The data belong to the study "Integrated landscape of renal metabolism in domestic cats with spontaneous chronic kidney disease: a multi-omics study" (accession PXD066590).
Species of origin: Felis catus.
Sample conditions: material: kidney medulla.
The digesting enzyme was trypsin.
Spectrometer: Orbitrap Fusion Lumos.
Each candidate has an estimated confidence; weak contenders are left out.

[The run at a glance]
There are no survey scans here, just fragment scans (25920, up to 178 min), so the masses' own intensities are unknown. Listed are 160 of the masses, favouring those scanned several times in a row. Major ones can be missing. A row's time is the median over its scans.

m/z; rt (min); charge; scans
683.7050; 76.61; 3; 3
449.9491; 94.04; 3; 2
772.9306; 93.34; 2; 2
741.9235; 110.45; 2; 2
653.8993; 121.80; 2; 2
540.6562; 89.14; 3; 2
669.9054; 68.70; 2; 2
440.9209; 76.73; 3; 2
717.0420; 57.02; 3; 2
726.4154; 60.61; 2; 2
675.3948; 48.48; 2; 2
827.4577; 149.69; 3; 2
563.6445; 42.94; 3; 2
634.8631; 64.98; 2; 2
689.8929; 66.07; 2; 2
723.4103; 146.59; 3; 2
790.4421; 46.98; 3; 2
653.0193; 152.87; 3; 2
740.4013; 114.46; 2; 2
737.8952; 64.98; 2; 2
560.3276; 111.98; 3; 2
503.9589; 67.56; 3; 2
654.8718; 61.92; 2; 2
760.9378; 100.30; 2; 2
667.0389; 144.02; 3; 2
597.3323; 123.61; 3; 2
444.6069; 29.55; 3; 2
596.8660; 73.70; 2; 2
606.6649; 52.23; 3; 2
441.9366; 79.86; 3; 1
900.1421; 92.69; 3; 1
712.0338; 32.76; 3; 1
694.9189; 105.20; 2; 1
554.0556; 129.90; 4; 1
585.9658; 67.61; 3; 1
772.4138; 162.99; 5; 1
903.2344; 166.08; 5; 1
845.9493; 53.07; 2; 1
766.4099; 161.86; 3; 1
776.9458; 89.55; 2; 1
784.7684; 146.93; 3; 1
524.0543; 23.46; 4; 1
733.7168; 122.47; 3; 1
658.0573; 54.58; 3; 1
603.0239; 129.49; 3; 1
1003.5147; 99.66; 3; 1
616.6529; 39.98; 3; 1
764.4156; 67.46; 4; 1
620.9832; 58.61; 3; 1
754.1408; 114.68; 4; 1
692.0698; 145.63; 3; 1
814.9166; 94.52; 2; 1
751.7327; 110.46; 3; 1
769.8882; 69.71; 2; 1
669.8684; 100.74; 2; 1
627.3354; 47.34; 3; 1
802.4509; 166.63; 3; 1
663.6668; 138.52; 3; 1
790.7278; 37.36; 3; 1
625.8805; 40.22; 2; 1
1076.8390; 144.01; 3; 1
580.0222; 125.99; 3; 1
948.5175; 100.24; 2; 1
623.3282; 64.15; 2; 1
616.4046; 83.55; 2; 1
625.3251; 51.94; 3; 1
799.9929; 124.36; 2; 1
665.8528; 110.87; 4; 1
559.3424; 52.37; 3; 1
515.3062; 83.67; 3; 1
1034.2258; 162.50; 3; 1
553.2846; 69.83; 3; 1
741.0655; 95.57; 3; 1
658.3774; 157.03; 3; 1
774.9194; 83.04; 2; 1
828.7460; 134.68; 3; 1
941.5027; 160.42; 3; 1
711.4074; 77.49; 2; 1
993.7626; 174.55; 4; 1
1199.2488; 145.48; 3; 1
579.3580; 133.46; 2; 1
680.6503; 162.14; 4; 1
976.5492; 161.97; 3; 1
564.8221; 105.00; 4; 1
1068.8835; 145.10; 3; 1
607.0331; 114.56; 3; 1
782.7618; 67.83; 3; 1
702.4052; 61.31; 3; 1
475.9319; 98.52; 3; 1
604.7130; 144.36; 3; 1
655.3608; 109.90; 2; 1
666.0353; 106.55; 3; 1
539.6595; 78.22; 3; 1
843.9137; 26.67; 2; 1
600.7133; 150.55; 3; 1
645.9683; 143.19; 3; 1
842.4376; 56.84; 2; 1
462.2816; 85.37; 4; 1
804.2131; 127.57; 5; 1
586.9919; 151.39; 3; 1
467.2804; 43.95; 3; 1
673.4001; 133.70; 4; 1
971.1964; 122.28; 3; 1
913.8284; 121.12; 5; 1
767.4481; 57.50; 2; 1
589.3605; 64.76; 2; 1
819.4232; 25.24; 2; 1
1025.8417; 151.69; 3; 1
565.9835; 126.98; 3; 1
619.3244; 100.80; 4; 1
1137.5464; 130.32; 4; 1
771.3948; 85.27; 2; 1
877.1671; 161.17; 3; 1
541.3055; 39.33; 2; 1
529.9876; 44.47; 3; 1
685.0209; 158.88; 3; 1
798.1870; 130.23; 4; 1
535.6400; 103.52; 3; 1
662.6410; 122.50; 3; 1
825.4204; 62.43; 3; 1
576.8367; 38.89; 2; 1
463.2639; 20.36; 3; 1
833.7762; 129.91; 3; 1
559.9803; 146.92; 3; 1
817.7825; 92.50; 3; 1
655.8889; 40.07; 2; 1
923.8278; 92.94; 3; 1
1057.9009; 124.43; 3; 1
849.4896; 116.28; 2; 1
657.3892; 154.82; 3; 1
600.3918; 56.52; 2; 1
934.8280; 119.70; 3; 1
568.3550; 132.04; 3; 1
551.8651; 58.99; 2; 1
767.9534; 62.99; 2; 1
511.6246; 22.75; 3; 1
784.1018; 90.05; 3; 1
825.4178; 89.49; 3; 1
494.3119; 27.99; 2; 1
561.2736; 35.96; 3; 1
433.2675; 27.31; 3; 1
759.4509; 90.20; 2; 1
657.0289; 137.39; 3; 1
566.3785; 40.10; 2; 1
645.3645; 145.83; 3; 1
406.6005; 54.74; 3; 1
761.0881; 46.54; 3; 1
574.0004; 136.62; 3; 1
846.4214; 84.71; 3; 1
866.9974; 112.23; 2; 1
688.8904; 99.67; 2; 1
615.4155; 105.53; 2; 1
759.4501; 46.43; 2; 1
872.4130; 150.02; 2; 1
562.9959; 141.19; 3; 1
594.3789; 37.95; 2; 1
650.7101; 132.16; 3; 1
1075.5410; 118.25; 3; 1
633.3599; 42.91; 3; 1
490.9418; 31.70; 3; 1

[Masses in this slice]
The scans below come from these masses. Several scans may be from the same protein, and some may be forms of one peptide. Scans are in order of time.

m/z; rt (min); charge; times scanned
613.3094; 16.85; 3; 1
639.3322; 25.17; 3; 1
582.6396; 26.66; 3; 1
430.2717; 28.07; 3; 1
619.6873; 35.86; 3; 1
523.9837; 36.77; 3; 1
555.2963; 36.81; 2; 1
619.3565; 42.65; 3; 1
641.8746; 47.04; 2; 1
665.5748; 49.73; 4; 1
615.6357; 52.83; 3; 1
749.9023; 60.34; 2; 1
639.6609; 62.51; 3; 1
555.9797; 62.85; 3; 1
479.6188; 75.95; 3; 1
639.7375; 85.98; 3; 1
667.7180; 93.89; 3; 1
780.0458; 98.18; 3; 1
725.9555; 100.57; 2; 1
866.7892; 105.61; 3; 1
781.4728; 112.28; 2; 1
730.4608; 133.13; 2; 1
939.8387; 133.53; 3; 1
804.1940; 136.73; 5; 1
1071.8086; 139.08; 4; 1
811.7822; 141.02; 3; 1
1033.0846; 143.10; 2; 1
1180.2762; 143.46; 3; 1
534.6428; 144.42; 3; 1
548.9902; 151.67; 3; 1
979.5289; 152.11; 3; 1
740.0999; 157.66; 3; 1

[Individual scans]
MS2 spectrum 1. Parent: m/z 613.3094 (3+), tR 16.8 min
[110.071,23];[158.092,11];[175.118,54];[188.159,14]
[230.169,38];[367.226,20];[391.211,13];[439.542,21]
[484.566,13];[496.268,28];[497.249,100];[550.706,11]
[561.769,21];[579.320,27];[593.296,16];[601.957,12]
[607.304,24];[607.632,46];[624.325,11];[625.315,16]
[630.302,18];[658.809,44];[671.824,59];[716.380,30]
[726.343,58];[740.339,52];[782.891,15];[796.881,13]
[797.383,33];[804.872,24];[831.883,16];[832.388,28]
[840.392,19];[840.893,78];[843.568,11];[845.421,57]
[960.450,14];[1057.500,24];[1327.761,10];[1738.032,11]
Fragment ions:
175.118 → y1
579.320 → y5
716.380 → y6
845.421 → y7
960.450 → y8
1057.500 → y9
607.304 → y10^2
671.824 → y11^2
367.226 → b1
496.268 → b2
625.315 → b3
391.211 → b4^2
497.249 → b6^2
561.769 → b7^2
630.302 → b8^2
658.809 → b9^2
740.339 → b10^2
796.881 → b11^2
158.092 → y1-NH3
607.632 → parent-NH3^3
110.071 → Imm-H
230.169 → whole tag
Best match: (tmt)-HEERPDEHGYIAR 99%
From: SHSP domain-containing protein (HSPB6, A0ABI7X2P6)

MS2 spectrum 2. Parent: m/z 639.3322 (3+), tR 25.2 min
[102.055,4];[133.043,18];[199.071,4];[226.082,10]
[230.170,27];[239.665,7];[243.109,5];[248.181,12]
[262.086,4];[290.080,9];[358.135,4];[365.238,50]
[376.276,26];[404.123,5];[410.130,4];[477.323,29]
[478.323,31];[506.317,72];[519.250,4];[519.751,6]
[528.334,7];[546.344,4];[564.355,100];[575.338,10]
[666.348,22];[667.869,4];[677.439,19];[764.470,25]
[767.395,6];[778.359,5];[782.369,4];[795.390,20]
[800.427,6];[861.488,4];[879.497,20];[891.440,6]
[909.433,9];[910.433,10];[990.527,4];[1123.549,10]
Fragment ions:
376.276 → y1
477.323 → y2
564.355 → y3
677.439 → y4
764.470 → y5
879.497 → y6
506.317 → b2
666.348 → b3
795.390 → b4
909.433 → b5
546.344 → y3-H2O
861.488 → y6-H2O
990.527 → y7-NH3
365.238 → a1
478.323 → a2
767.395 → a4
243.109 → internal NQ
262.086 → internal C(cam)E-CO
290.080 → internal C(cam)E
358.135 → internal NQD
404.123 → internal C(cam)EN
102.055 → Imm-E
133.043 → Imm-C(cam)
230.170 → whole tag
910.433 → b5+i
Best match: (tmt)-YIC(cam)ENQDSISTK(tmt) 99%
From: Albumin (ALB, P49064)

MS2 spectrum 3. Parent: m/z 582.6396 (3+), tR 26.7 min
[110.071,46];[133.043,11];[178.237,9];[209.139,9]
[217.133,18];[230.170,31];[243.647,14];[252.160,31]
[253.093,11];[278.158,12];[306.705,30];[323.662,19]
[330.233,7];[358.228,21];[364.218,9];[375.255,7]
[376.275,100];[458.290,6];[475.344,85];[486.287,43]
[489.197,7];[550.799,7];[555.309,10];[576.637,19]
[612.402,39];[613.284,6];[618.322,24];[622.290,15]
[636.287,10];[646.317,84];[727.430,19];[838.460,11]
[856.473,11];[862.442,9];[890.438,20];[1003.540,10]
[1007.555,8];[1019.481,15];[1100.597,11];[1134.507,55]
Fragment ions:
376.275 → y1
475.344 → y2
612.402 → y3
306.705 → y3^2
727.430 → y4
364.218 → y4^2
856.473 → y5
1003.540 → y6
1100.597 → y7
550.799 → y7^2
358.228 → b1
486.287 → b2
646.317 → b3
890.438 → b5
1019.481 → b6
1134.507 → b7
636.287 → b8^2
838.460 → y5-H2O
330.233 → a1
458.290 → a2
618.322 → a3
862.442 → a5
576.637 → parent-H2O^3
253.093 → internal DH
489.197 → internal PFED
110.071 → Imm-H
133.043 → Imm-C(cam)
230.170 → whole tag
Best match: (tmt)-QQC(cam)PFEDHVK(tmt) 99%
From: Albumin (ALB, P49064)

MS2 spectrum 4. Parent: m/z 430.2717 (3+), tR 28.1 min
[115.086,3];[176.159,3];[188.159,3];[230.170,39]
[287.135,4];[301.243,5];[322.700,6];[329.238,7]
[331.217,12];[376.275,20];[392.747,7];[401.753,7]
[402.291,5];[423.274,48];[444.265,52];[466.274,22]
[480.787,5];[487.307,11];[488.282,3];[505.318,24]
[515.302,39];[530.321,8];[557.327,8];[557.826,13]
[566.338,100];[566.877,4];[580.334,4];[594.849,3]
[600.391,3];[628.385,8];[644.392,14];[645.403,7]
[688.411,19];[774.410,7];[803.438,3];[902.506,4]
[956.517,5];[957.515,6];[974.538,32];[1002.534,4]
Fragment ions:
376.275 → y1
505.318 → y2
423.274 → y5^2
480.787 → y6^2
329.238 → b1
444.265 → b2
515.302 → b3
628.385 → b4
392.747 → b5^2
644.392 → y3-NH3
322.700 → y3-NH3^2
301.243 → a1
487.307 → a3
600.391 → a4
230.170 → whole tag
Best match: (tmt)-VDALREK(tmt) 99%
From: Albumin (ALB, P49064)

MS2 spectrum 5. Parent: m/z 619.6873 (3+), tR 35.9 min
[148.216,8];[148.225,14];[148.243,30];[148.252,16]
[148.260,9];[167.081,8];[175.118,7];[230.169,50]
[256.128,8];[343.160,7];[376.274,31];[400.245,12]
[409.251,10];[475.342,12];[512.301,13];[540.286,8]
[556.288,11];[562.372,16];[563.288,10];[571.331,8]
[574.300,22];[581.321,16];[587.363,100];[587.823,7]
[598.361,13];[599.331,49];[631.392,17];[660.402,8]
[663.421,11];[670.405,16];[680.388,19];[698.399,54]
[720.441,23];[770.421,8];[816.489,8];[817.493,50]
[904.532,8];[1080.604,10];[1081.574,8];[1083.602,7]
Fragment ions:
376.274 → y1
475.342 → y2
562.372 → y3
663.421 → y4
720.441 → y5
817.493 → y6
409.251 → y6^2
904.532 → y7
512.301 → b4
599.331 → b5
698.399 → b6
400.245 → y6-H2O^2
581.321 → b5-H2O
680.388 → b6-H2O
670.405 → a6
256.128 → internal PAS
343.160 → internal PSAS
230.169 → whole tag
Best match: (tmt)-GGPASVPSASPGTSVK(tmt) 99%
From: Dynein light intermediate chain (DYNC1LI2, A0ABI7W4X0)

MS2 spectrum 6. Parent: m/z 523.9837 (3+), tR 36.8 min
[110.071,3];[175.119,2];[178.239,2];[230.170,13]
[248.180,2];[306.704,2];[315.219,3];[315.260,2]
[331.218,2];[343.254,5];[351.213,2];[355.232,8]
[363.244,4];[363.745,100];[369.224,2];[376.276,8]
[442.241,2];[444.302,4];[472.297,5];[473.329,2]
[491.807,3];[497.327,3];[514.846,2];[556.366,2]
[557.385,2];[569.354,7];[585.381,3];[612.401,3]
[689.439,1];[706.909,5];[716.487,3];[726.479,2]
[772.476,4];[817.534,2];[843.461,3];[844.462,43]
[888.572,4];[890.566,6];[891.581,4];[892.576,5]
Fragment ions:
376.276 → y1
315.219 → y3^2
726.479 → y4
363.745 → y4^2
343.254 → b1
472.297 → b2
585.381 → b3
844.462 → b6
612.401 → y3-NH3
306.704 → y3-NH3^2
355.232 → y4-NH3^2
315.260 → a1
444.302 → a2
557.385 → a3
351.213 → internal PPR
230.170 → whole tag
Best match: (tmt)-LELSGDPPRK(tmt) 99%
From: Myosin light chain kinase, smooth muscle (MYLK, A0ABI7XTJ0)

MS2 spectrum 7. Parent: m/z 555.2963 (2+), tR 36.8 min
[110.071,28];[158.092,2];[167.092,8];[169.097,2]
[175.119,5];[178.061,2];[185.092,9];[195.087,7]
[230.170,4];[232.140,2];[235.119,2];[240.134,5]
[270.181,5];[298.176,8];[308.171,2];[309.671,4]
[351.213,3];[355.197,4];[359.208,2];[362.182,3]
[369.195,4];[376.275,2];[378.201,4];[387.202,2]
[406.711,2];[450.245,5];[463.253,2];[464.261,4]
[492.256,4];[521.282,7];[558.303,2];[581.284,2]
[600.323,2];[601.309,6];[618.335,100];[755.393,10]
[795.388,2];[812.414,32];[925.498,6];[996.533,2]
Fragment ions:
175.119 → y1
232.140 → y2
450.245 → y4
521.282 → y5
618.335 → y6
309.671 → y6^2
755.393 → y7
378.201 → y7^2
812.414 → y8
406.711 → y8^2
925.498 → y9
463.253 → y9^2
996.533 → y10
185.092 → b2
298.176 → b3
355.197 → b4
492.256 → b5
158.092 → y1-NH3
362.182 → y3-NH3
601.309 → y6-NH3
795.388 → y8-NH3
270.181 → a3
464.261 → a5
167.092 → internal GH-CO
169.097 → internal PA
195.087 → internal GH
235.119 → internal HP
240.134 → internal PAA
308.171 → internal LGH
387.202 → internal PAAF
110.071 → Imm-H
Best match: (ac)-AALGHPAAFGR 99%
From: Dimethylargininase (DDAH1, A0ABI7YPM5)

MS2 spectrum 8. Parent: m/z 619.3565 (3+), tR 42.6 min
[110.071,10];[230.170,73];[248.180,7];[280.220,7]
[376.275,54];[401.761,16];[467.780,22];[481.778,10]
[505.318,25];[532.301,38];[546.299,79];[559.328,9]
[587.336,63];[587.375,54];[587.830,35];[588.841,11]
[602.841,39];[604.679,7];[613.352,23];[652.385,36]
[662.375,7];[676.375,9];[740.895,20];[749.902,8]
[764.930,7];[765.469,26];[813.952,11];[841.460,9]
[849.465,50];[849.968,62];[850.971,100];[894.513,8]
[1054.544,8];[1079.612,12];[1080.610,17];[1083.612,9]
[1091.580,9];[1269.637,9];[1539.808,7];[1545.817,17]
Fragment ions:
376.275 → y1
505.318 → y2
652.385 → y3
765.469 → y4
894.513 → y5
1054.544 → y6
1269.637 → y8
401.761 → b3^2
481.778 → b4^2
546.299 → b5^2
602.841 → b6^2
676.375 → b7^2
740.895 → b8^2
613.352 → parent-H2O^3
230.170 → whole tag
Best match: (tmt)-K(tmt)TNC(cam)ELFEK(tmt) 99%
From: Albumin (ALB, P49064)

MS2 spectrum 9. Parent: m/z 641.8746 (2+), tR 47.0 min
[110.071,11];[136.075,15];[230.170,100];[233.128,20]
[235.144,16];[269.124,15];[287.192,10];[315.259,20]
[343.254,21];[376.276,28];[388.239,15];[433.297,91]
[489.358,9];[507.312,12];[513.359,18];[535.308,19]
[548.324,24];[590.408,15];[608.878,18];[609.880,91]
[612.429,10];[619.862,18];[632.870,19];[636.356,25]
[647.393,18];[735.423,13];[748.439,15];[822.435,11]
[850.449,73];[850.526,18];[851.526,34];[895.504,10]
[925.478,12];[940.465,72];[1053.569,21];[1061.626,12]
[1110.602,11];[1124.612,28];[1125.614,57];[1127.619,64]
Fragment ions:
376.276 → y1
433.297 → y2
548.324 → y3
647.393 → y4
748.439 → y5
895.504 → y6
287.192 → b1
388.239 → b2
535.308 → b3
636.356 → b4
735.423 → b5
850.449 → b6
507.312 → a3
632.870 → parent-H2O^2
230.170 → whole tag
Best match: (tmt)-GTFTVDGK(tmt) 99%
From: Aldose 1-epimerase (GALM, A0ABI7YSR3)

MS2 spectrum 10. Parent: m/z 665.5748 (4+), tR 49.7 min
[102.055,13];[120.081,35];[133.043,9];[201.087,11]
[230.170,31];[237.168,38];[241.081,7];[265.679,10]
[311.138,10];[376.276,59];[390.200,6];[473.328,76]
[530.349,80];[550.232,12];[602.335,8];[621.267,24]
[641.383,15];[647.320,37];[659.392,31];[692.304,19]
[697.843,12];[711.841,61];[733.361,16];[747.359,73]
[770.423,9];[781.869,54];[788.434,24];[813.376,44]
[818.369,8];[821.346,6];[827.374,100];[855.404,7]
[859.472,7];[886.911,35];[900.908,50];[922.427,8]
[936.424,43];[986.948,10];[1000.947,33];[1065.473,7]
Fragment ions:
376.276 → y1
473.328 → y2
237.168 → y2^2
530.349 → y3
265.679 → y3^2
659.392 → y4
788.434 → y5
859.472 → y6
390.200 → b1
550.232 → b2
621.267 → b3
692.304 → b4
821.346 → b5
647.320 → b7^2
711.841 → b8^2
747.359 → b9^2
827.374 → b10^2
900.908 → b11^2
936.424 → b12^2
1000.947 → b13^2
1065.473 → b14^2
641.383 → y4-H2O
770.423 → y5-H2O
818.369 → b10-H2O^2
201.087 → internal AE
602.335 → internal EDK(tmt)
102.055 → Imm-E
120.081 → Imm-F
133.043 → Imm-C(cam)
230.170 → whole tag
Best match: (tmt)-C(cam)C(cam)AAEDK(tmt)EAC(cam)FAEEGPK(tmt) 99%
From: Albumin (ALB, P49064)

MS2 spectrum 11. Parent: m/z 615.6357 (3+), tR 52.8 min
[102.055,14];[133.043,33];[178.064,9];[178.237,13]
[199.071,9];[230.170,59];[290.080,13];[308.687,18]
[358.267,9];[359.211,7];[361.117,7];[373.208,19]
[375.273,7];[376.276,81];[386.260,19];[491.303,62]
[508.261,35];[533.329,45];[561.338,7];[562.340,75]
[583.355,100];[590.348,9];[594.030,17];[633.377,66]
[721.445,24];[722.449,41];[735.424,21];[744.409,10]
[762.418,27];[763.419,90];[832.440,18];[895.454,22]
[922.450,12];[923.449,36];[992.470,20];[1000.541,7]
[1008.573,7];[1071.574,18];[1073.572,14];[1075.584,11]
Fragment ions:
376.276 → y1
491.303 → y2
562.340 → y3
633.377 → y4
762.418 → y5
922.450 → y6
386.260 → b2
533.329 → b3
763.419 → b5
923.449 → b6
744.409 → y5-H2O
358.267 → a2
735.424 → a5
895.454 → a6
290.080 → internal EC(cam)
361.117 → internal C(cam)EA
102.055 → Imm-E
133.043 → Imm-C(cam)
230.170 → whole tag
Best match: (tmt)-GVFTEC(cam)C(cam)EAADK(tmt) 99%
From: Albumin (ALB, P49064)

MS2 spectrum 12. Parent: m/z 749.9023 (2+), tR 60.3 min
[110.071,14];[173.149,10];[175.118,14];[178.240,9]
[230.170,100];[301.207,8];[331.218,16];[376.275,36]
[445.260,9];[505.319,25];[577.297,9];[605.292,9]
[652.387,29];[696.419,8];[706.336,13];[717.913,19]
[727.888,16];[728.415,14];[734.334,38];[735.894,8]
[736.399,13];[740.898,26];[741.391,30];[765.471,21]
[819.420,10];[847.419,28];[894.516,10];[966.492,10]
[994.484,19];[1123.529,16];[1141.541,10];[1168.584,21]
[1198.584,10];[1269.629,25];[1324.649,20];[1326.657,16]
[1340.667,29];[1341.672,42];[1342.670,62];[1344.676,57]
Against scan 8, the neutral mass is about 357.26 Da lighter. The peaks in common include scan 8's y1, y2, y3, y4 and y5.
Fragment ions:
376.275 → y1
505.319 → y2
652.387 → y3
765.471 → y4
894.516 → y5
1168.584 → y7
331.218 → b1
445.260 → b2
605.292 → b3
734.334 → b4
847.419 → b5
994.484 → b6
1123.529 → b7
577.297 → a3
706.336 → a4
819.420 → a5
966.492 → a6
740.898 → parent-H2O^2
741.391 → parent-NH3^2
230.170 → whole tag
Best match: (tmt)-TNC(cam)ELFEK(tmt) 99%
From: Albumin (ALB, P49064)

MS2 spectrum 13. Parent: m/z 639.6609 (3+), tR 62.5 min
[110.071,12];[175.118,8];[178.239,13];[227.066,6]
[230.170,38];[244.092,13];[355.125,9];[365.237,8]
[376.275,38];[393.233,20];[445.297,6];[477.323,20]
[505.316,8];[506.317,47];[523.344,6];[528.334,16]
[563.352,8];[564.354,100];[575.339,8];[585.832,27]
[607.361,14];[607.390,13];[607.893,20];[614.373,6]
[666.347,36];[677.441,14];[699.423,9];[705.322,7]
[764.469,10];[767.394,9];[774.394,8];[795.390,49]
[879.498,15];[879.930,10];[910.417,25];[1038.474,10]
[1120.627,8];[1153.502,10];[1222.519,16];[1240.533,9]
Relative to scan 2, the neutral mass is about 0.99 Da heavier. Recurring here: that scan's b3, b4, y1, y2, y3, y4, y5 and y6. Shifted by that mass: scan 2's b5 to 910.417.
Fragment ions:
376.275 → y1
477.323 → y2
564.354 → y3
677.441 → y4
764.469 → y5
879.498 → y6
393.233 → b1
506.317 → b2
666.347 → b3
795.390 → b4
910.417 → b5
1038.474 → b6
1153.502 → b7
1240.533 → b8
1222.519 → b8-H2O
365.237 → a1
767.394 → a4
244.092 → internal N(deam)Q
230.170 → whole tag
Best match: (tmt)-YIC(cam)EN(deam)QDSISTK(tmt) 98%
From: Albumin (ALB, P49064)

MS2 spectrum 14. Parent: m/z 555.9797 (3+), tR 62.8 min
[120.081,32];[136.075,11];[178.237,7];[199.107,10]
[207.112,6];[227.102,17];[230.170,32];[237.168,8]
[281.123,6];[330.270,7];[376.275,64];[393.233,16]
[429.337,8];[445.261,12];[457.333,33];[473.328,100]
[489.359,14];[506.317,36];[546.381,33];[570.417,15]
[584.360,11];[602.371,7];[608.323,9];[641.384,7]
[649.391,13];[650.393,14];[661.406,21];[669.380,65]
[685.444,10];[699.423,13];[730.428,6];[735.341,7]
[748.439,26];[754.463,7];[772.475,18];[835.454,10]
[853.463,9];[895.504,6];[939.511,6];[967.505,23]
Fragment ions:
376.275 → y1
473.328 → y2
237.168 → y2^2
602.371 → y3
699.423 → y4
393.233 → b1
506.317 → b2
669.380 → b3
853.463 → b5
967.505 → b6
584.360 → y3-H2O
835.454 → b5-H2O
641.384 → a3
939.511 → a6
199.107 → internal PE-CO
227.102 → internal PE
136.075 → Imm-Y
230.170 → whole tag
Best match: (tmt)-YLYPSNPEPK(tmt) 99%
From: ATP synthase complex subunit 8 (ATPase8, Q7HLH2)

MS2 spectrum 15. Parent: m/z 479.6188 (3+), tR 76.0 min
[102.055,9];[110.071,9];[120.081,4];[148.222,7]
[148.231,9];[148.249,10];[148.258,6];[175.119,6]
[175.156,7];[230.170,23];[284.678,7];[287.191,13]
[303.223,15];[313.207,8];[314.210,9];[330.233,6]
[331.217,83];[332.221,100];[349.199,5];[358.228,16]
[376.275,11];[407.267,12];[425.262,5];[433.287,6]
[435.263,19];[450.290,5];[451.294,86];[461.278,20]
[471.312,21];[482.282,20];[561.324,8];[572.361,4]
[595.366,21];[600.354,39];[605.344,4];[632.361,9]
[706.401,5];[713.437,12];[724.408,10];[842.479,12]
Fragment ions:
175.119 → y1
425.262 → y3
482.282 → y4
595.366 → y5
724.408 → y6
358.228 → b1
471.312 → b2
600.354 → b3
713.437 → b4
842.479 → b5
706.401 → y6-H2O
330.233 → a1
572.361 → a3
102.055 → Imm-E
110.071 → Imm-H
230.170 → whole tag
Best match: (tmt)-QLELELGHLR 99%
From: SUN domain-containing protein (SUN1, A0ABI7WBF6)

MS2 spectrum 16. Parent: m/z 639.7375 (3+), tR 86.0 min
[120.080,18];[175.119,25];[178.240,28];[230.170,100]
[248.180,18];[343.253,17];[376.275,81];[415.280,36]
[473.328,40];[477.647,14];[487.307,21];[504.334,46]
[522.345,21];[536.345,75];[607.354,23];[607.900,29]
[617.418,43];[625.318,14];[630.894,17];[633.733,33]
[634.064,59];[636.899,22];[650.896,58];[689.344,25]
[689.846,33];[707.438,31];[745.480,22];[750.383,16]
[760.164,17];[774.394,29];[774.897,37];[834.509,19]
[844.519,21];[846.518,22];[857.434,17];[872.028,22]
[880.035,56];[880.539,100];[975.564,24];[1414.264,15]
Fragment ions:
376.275 → y1
504.334 → y2
617.418 → y3
745.480 → y4
846.518 → y5
975.564 → y6
343.253 → b1
415.280 → b3^2
536.345 → b5^2
650.896 → b7^2
707.438 → b8^2
487.307 → y2-NH3
633.733 → parent-H2O^3
634.064 → parent-NH3^3
230.170 → whole tag
Best match: (tmt)-LK(tmt)EIETQLQK(tmt) 99%
From: Cytochrome P450 family 27 subfamily A member 1 (CYP27A1, A0ABI7YWZ8)

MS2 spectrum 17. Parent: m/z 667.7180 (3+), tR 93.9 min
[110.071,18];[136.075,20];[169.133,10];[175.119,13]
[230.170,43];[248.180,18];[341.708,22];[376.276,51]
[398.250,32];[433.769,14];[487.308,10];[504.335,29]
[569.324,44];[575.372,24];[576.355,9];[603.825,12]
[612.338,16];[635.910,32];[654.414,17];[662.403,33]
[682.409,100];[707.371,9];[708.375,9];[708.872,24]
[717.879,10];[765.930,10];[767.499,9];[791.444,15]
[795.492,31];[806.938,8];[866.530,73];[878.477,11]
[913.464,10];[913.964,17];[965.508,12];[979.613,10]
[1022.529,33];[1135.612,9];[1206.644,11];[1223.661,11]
Fragment ions:
376.276 → y1
504.335 → y2
575.372 → y3
662.403 → y4
791.444 → y5
878.477 → y6
965.508 → y7
1022.529 → y8
1135.612 → y9
1206.644 → y10
603.825 → y10^2
569.324 → b4
682.409 → b5
795.492 → b6
866.530 → b7
979.613 → b8
487.308 → y2-NH3
654.414 → a5
767.499 → a6
230.170 → whole tag
Best match: (tmt)-AGPNLIAIGSSESAQK(tmt) 99%
From: Dimethylargininase (DDAH1, A0ABI7YPM5)

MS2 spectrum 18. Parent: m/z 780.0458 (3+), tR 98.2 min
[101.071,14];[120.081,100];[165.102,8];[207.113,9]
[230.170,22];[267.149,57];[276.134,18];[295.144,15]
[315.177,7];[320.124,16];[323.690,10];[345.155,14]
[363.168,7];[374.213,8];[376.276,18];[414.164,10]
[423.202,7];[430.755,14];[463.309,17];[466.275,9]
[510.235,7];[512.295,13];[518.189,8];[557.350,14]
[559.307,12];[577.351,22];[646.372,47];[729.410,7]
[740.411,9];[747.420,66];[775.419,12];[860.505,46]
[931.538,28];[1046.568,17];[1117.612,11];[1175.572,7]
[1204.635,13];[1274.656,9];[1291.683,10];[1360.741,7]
Fragment ions:
376.276 → y1
646.372 → b4
860.505 → b6
230.170 → whole tag
Best match: (tmt)-SSEILTTEATSYC(cam)EC(cam)K(tmt) picked at isotope +1 30%
From: Carboxylic ester hydrolase (CES2, A0ABI7W7D5), if the peptide is right

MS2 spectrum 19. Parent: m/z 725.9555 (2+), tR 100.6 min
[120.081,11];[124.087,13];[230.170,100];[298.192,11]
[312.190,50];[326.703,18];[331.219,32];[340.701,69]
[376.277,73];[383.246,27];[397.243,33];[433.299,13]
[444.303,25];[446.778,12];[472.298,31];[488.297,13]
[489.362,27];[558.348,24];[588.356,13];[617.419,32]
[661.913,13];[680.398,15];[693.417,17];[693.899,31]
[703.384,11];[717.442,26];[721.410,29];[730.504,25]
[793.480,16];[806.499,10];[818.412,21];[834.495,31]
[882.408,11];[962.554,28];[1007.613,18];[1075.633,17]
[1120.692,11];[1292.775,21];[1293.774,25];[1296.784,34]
Fragment ions:
376.277 → y1
489.362 → y2
617.419 → y3
730.504 → y4
1007.613 → y6
1120.692 → y7
331.219 → b1
444.303 → b2
558.348 → b3
721.410 → b4
834.495 → b5
962.554 → b6
1075.633 → b7
693.417 → a4
806.499 → a5
717.442 → parent-NH3^2
230.170 → whole tag
Best match: (tmt)-TINYIQLK(tmt) 99%
From: Toll-like receptor 9 (TWF2, A0ABI8A3K9)

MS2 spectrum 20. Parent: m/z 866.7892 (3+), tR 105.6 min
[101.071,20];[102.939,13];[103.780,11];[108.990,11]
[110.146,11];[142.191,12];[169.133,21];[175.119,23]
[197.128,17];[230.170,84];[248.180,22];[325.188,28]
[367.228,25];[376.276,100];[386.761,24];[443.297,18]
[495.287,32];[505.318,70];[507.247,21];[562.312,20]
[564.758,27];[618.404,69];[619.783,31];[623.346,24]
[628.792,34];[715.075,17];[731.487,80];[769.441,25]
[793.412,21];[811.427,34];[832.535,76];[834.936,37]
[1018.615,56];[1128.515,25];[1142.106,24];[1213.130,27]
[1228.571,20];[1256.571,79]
Fragment ions:
376.276 → y1
505.318 → y2
618.404 → y3
731.487 → y4
832.535 → y5
1018.615 → y6
367.228 → b1
495.287 → b2
623.346 → b3
811.427 → b5
507.247 → b7^2
1128.515 → b8
564.758 → b8^2
1256.571 → b9
628.792 → b9^2
793.412 → b5-H2O
619.783 → b9-H2O^2
1228.571 → a9
169.133 → internal PV-CO
197.128 → internal PV
325.188 → internal QPV
101.071 → Imm-Q
230.170 → whole tag
Best match: (tmt)-HQQSTN(deam)SDQPVQWTLLEK(tmt) 95%
From: CD99 molecule (Xg blood group) (CD99, A0ABI7VVC1)

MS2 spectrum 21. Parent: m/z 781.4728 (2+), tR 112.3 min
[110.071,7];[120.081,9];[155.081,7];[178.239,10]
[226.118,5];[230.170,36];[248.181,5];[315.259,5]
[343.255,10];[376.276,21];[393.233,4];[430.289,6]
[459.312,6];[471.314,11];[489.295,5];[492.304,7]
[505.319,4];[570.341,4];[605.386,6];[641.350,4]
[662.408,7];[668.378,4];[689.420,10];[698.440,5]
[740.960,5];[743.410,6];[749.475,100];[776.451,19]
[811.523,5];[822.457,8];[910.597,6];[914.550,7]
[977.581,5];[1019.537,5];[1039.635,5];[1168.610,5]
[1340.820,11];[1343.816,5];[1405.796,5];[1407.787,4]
Fragment ions:
376.276 → y1
343.255 → b1
471.314 → b2
698.440 → b4
811.523 → b5
910.597 → b6
1039.635 → b7
459.312 → y2-CH4SO
914.550 → y6-CH4SO
315.259 → a1
749.475 → parent-CH4SO^2
230.170 → whole tag
Best match: (tmt)-LQLNLVEM(ox)K(tmt) 99%
From: Dimethylargininase (DDAH1, A0ABI7YPM5)

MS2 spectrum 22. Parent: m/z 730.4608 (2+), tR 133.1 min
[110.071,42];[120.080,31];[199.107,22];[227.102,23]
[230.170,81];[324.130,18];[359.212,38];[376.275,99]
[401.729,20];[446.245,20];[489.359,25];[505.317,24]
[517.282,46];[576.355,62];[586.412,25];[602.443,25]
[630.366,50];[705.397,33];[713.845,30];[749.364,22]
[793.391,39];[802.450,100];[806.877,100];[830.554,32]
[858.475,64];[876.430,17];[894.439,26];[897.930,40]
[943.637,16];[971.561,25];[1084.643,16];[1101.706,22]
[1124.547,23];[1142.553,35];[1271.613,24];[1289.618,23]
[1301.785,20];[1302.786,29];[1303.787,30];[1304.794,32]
Fragment ions:
376.275 → y1
489.359 → y2
602.443 → y3
830.554 → y5
943.637 → y6
1101.706 → y8
359.212 → b1
446.245 → b2
517.282 → b3
630.366 → b4
858.475 → b6
971.561 → b7
1084.643 → b8
230.170 → whole tag
Best match: (tmt)-Q(deam)SALVELLK(tmt) 99%
From: Albumin (ALB, P49064)

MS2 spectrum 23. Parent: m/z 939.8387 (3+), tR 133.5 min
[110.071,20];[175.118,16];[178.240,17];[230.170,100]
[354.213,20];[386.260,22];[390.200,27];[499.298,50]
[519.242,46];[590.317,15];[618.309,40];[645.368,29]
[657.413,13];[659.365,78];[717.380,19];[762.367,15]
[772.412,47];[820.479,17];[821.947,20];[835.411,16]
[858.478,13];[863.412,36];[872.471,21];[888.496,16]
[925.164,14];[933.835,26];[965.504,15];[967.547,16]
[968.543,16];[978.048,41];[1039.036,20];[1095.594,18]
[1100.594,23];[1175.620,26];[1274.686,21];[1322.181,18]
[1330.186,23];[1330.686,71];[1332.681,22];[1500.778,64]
Fragment ions:
175.118 → y1
499.298 → y5
888.496 → y8
1175.620 → y10
1274.686 → y11
1500.778 → y13
978.048 → y15^2
1100.594 → y18^2
390.200 → b1
519.242 → b2
618.309 → b3
762.367 → b5
863.412 → b6
659.365 → b8^2
772.412 → b10^2
821.947 → b11^2
872.471 → b12^2
965.504 → b13^2
1039.036 → b14^2
1095.594 → b15^2
1322.181 → b20^2
354.213 → y3-NH3
590.317 → a3
835.411 → a6
933.835 → parent-H2O^3
230.170 → whole tag
Best match: (tmt)-C(cam)EVSGTPK(tmt)PEVTWFLEGAPVR 99%
From: Myosin light chain kinase, smooth muscle (MYLK, A0ABI7XTJ0)

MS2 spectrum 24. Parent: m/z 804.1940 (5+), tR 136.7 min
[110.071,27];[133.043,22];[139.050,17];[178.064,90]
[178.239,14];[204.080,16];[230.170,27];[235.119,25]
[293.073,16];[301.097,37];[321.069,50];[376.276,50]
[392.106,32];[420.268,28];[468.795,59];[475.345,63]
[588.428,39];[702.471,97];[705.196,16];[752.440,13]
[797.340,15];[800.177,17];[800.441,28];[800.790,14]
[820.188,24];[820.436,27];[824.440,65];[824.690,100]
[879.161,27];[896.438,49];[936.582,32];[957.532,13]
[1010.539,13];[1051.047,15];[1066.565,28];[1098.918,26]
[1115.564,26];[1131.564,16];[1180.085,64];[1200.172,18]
Fragment ions:
376.276 → y1
475.345 → y2
588.428 → y3
702.471 → y4
420.268 → y5^2
936.582 → y6
468.795 → y6^2
752.440 → y11^2
1200.172 → y16^2
879.161 → y18^3
1010.539 → y21^3
1066.565 → y23^3
1098.918 → y24^3
321.069 → b2
392.106 → b3
705.196 → b6-H2O
133.043 → a1
293.073 → a2
800.790 → parent-NH3^5
235.119 → internal PH
110.071 → Imm-H
230.170 → whole tag
Best match: C(cam)C(cam)ATDDPPAC(cam)YAHVFDEFK(tmt)PLVEEPHNLVK(tmt) 90%
From: Albumin (ALB, P49064)

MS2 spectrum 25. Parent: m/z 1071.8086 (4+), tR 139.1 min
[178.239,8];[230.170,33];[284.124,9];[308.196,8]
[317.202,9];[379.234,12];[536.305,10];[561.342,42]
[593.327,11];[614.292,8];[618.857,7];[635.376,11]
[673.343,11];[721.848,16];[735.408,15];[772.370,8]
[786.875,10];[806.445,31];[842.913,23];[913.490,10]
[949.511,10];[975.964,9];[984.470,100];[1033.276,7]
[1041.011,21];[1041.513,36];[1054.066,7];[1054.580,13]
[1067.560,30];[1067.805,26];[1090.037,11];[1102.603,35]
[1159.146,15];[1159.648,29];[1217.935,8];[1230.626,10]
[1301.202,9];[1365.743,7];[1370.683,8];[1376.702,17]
Fragment ions:
536.305 → y2
635.376 → y3
561.342 → y5^2
618.857 → y6^2
1365.743 → y7
806.445 → y9^2
913.490 → y11^2
1102.603 → y15^2
735.408 → y15^3
1159.146 → y16^2
317.202 → b1
614.292 → b3
721.848 → b10^2
842.913 → b12^2
984.470 → b15^2
1041.011 → b16^2
975.964 → b15-NH3^2
1067.560 → parent-NH3^4
284.124 → internal PAD
308.196 → internal LPP
379.234 → internal PPLA
593.327 → internal PPLAVD
230.170 → whole tag
1041.513 → b16^2+i
1067.805 → parent-NH3^4+i
1159.648 → y16^2+i
Best match: (tmt)-SHC(cam)ISEVERDELPADLPPLAVDFVEDK(tmt)EVC(cam)K(tmt) 90%
From: Albumin (ALB, P49064)

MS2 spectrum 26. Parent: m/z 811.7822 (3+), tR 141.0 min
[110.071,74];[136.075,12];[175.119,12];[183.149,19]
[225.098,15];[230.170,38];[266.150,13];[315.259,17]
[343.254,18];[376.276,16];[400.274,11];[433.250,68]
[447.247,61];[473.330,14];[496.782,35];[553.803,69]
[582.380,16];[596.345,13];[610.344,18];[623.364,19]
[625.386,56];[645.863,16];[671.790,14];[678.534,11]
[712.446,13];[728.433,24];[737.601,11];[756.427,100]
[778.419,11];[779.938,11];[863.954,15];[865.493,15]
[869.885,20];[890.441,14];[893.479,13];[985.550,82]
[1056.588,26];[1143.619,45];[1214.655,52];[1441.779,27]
Fragment ions:
175.119 → y1
985.550 → y8
1056.588 → y9
1143.619 → y10
1214.655 → y11
1441.779 → y13
343.254 → b1
400.274 → b2
625.386 → b4
756.427 → b5
893.479 → b6
447.247 → b6^2
496.782 → b7^2
553.803 → b8^2
610.344 → b9^2
645.863 → b10^2
315.259 → a1
728.433 → a5
865.493 → a6
110.071 → Imm-H
230.170 → whole tag
Best match: (tmt)-LGPQMHVNLASAPLLEQVMR 99%
From: Cytochrome P450 family 27 subfamily A member 1 (CYP27A1, A0ABI7YWZ8)

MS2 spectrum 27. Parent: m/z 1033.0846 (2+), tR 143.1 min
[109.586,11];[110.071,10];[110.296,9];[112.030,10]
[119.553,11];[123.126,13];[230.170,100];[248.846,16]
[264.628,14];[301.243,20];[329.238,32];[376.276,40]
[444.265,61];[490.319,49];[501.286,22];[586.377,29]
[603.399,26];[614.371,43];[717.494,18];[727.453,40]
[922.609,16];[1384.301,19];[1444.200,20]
Fragment ions:
376.276 → y1
490.319 → y2
603.399 → y3
329.238 → b1
444.265 → b2
501.286 → b3
614.371 → b4
727.453 → b5
586.377 → y3-NH3
301.243 → a1
230.170 → whole tag
Best match: (tmt)-VDGLLTC(cam)C(cam)SILINK(tmt) picked at isotope +1 99%
From: Dimethylargininase (DDAH1, A0ABI7YPM5)

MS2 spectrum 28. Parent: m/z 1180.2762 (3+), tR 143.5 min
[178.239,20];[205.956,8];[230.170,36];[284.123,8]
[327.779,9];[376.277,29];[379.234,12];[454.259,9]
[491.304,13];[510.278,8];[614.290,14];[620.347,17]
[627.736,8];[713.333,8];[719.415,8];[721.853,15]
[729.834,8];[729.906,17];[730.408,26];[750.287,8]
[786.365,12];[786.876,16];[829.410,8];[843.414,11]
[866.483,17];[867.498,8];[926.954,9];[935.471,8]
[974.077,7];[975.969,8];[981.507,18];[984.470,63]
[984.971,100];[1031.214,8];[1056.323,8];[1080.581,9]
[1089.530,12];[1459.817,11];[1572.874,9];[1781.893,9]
Against scan 25, this peptide measures about 745.40 Da lighter. Shared peaks include scan 25's b3, b10^2 and b15^2. Moved by the same mass, divided by the ion's charge: scan 25's y7 to 620.347 (y3 here), y15^2 to 729.906 (y11^2 here).
Fragment ions:
376.277 → y1
491.304 → y2
620.347 → y3
719.415 → y4
866.483 → y5
981.507 → y6
1080.581 → y7
729.906 → y11^2
454.259 → b2
614.290 → b3
721.853 → b10^2
786.365 → b11^2
1781.893 → b13
926.954 → b14^2
984.470 → b15^2
1089.530 → b17^2
713.333 → b10-NH3^2
975.969 → b15-NH3^2
284.123 → internal PAD
379.234 → internal PPLA
230.170 → whole tag
730.408 → y11^2+i
984.971 → b15^2+i
Best match: (tmt)-SHC(cam)ISEVERDELPADLPPLAVDFVEDK(tmt) 99%
From: Albumin (ALB, P49064)

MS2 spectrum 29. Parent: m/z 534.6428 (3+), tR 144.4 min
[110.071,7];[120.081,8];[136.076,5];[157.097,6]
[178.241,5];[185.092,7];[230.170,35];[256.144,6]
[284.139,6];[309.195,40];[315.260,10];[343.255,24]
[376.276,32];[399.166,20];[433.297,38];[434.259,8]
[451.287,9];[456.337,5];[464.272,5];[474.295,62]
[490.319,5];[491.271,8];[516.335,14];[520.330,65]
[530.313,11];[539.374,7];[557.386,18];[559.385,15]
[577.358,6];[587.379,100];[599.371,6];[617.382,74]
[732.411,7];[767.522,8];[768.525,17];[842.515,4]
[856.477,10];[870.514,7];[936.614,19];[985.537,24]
Fragment ions:
376.276 → y1
433.297 → y2
520.330 → y3
617.382 → y4
309.195 → y4^2
732.411 → y5
343.255 → b1
474.295 → b2
587.379 → b3
870.514 → b5
985.537 → b6
599.371 → y4-H2O
315.260 → a1
559.385 → a3
842.515 → a5
157.097 → internal PS-CO
185.092 → internal PS
256.144 → internal PW-CO
284.139 → internal PW
399.166 → internal PWD
230.170 → whole tag
Best match: (tmt)-IMLPWDPSGK(tmt) 99%
From: Small ribosomal subunit protein uS3 (RPS3, A0ABI7ZXA7)

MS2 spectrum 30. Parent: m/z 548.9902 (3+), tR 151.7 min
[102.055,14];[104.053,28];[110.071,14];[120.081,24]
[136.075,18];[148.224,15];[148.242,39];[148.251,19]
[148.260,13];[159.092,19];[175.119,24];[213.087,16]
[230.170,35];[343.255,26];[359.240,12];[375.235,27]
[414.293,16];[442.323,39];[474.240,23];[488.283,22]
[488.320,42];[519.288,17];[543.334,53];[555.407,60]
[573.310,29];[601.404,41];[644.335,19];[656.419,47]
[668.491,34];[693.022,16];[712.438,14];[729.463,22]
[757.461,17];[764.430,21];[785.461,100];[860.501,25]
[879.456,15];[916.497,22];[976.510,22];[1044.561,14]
Fragment ions:
175.119 → y1
375.235 → y3
488.320 → y4
601.404 → y5
729.463 → y6
860.501 → y7
343.255 → b1
414.293 → b2
543.334 → b3
656.419 → b4
785.461 → b5
916.497 → b6
1044.561 → b7
712.438 → y6-NH3
757.461 → a5
102.055 → Imm-E
104.053 → Imm-M
230.170 → whole tag
Best match: (tmt)-IAELEMQLLLSR 99%
From: Cytochrome P450 family 27 subfamily A member 1 (CYP27A1, A0ABI7YWZ8)

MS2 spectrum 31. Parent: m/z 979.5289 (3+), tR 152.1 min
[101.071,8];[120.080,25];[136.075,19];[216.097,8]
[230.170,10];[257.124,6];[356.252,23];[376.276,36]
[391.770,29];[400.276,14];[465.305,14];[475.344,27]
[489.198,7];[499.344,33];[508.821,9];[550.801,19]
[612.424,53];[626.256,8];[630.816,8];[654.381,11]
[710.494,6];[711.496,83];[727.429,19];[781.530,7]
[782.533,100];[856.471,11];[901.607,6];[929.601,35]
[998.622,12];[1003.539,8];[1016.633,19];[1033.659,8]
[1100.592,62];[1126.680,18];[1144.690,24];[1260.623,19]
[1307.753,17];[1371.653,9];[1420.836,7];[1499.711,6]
Relative to scan 3, this peptide measures about 1190.67 Da heavier. The peaks in common include that scan's y1, y2, y4, y5, y6, y7 and y7^2.
Fragment ions:
376.276 → y1
475.344 → y2
727.429 → y4
856.471 → y5
1003.539 → y6
1100.592 → y7
550.801 → y7^2
1260.623 → y8
630.816 → y8^2
400.276 → b2
499.344 → b3
612.424 → b4
711.496 → b5
782.533 → b6
929.601 → b7
1016.633 → b8
1144.690 → b9
1307.753 → b10
1420.836 → b11
1371.653 → y9-NH3
1499.711 → y10-NH3
998.622 → b8-H2O
1126.680 → b9-H2O
901.607 → a7
216.097 → internal SQ
257.124 → internal QQ
489.198 → internal PFED
626.256 → internal PFEDH
101.071 → Imm-Q
120.080 → Imm-F
136.075 → Imm-Y
230.170 → whole tag
Best match: (tmt)-GLVLVAFSQYLQQC(cam)PFEDHVK(tmt) 99%
From: Albumin (ALB, P49064)

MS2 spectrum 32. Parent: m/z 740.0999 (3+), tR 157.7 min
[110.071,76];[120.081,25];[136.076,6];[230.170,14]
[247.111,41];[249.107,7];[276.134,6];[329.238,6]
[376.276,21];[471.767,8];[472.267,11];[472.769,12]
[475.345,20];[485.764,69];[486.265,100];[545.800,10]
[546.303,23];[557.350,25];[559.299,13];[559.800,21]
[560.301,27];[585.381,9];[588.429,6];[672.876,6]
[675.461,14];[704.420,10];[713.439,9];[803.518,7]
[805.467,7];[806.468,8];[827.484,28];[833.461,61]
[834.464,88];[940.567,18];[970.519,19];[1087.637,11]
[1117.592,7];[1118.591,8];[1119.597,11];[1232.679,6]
Fragment ions:
376.276 → y1
475.345 → y2
588.429 → y3
675.461 → y4
803.518 → y5
585.381 → b3
713.439 → b4
827.484 → b5
940.567 → b6
1087.637 → b7
120.081 → Imm-F
230.170 → whole tag
Best match: (tmt)-IEIQNIFQEAQSLVK(tmt) 99%
From: BAG family molecular chaperone regulator 5 (BAG5, A0ABI7XE25)

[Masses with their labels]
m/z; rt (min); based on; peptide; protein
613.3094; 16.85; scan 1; (tmt)-HEERPDEHGYIAR; HSPB6
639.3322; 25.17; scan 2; (tmt)-YIC(cam)ENQDSISTK(tmt); ALB
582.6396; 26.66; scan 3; (tmt)-QQC(cam)PFEDHVK(tmt); ALB
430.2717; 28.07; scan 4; (tmt)-VDALREK(tmt); ALB
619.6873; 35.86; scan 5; (tmt)-GGPASVPSASPGTSVK(tmt); DYNC1LI2
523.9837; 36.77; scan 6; (tmt)-LELSGDPPRK(tmt); MYLK
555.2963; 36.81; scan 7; (ac)-AALGHPAAFGR; DDAH1
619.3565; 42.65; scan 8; (tmt)-K(tmt)TNC(cam)ELFEK(tmt); ALB
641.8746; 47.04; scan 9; (tmt)-GTFTVDGK(tmt); GALM
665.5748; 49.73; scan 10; (tmt)-C(cam)C(cam)AAEDK(tmt)EAC(cam)FAEEGPK(tmt); ALB
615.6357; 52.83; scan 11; (tmt)-GVFTEC(cam)C(cam)EAADK(tmt); ALB
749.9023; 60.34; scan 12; (tmt)-TNC(cam)ELFEK(tmt); ALB
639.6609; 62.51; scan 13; (tmt)-YIC(cam)EN(deam)QDSISTK(tmt); ALB
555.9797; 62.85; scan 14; (tmt)-YLYPSNPEPK(tmt); ATPase8
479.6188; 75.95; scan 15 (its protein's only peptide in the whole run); (tmt)-QLELELGHLR; SUN1 (rests on one peptide)
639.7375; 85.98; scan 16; (tmt)-LK(tmt)EIETQLQK(tmt); CYP27A1
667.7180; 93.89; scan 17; (tmt)-AGPNLIAIGSSESAQK(tmt); DDAH1
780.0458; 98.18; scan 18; (tmt)-SSEILTTEATSYC(cam)EC(cam)K(tmt) picked at isotope +1 (only a guess); CES2, if the peptide is right
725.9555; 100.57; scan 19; (tmt)-TINYIQLK(tmt); TWF2
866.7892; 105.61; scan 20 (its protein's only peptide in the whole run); (tmt)-HQQSTN(deam)SDQPVQWTLLEK(tmt); CD99 (rests on one peptide)
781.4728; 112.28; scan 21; (tmt)-LQLNLVEM(ox)K(tmt); DDAH1
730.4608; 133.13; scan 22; (tmt)-Q(deam)SALVELLK(tmt); ALB
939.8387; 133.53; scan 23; (tmt)-C(cam)EVSGTPK(tmt)PEVTWFLEGAPVR; MYLK
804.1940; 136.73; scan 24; C(cam)C(cam)ATDDPPAC(cam)YAHVFDEFK(tmt)PLVEEPHNLVK(tmt); ALB
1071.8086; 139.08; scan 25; (tmt)-SHC(cam)ISEVERDELPADLPPLAVDFVEDK(tmt)EVC(cam)K(tmt); ALB
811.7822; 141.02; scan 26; (tmt)-LGPQMHVNLASAPLLEQVMR; CYP27A1
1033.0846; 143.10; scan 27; (tmt)-VDGLLTC(cam)C(cam)SILINK(tmt) picked at isotope +1; DDAH1
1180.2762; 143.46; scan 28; (tmt)-SHC(cam)ISEVERDELPADLPPLAVDFVEDK(tmt); ALB
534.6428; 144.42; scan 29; (tmt)-IMLPWDPSGK(tmt); RPS3
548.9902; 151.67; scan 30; (tmt)-IAELEMQLLLSR; CYP27A1
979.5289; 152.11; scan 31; (tmt)-GLVLVAFSQYLQQC(cam)PFEDHVK(tmt); ALB
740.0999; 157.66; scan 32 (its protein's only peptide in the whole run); (tmt)-IEIQNIFQEAQSLVK(tmt); BAG5 (rests on one peptide)

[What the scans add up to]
- Scans 2, 3, 4, 8, 10, 11, 12, 13, 22, 24, 25, 28 and 31: 12 peptides of Albumin (ALB, P49064). These scans cover residues 45-65, 187-198, 206-212, 287-298, 311-341, 384-421, 550-558 and 582-598 of its 608 residues.
- Scans 6 and 23: 2 peptides of Myosin light chain kinase, smooth muscle (MYLK, A0ABI7XTJ0). These scans cover residues 333-342 and 446-466 of its 2047 residues.
- Scans 7, 17, 21 and 27: 4 peptides of Dimethylargininase (DDAH1, A0ABI7YPM5). These scans cover residues 2-12, 112-120, 181-196 and 268-281 of its 374 residues.
- Scans 16, 26 and 30: 3 peptides of Cytochrome P450 family 27 subfamily A member 1 (CYP27A1, A0ABI7YWZ8). These scans cover residues 103-122, 293-302 and 485-496 of its 548 residues.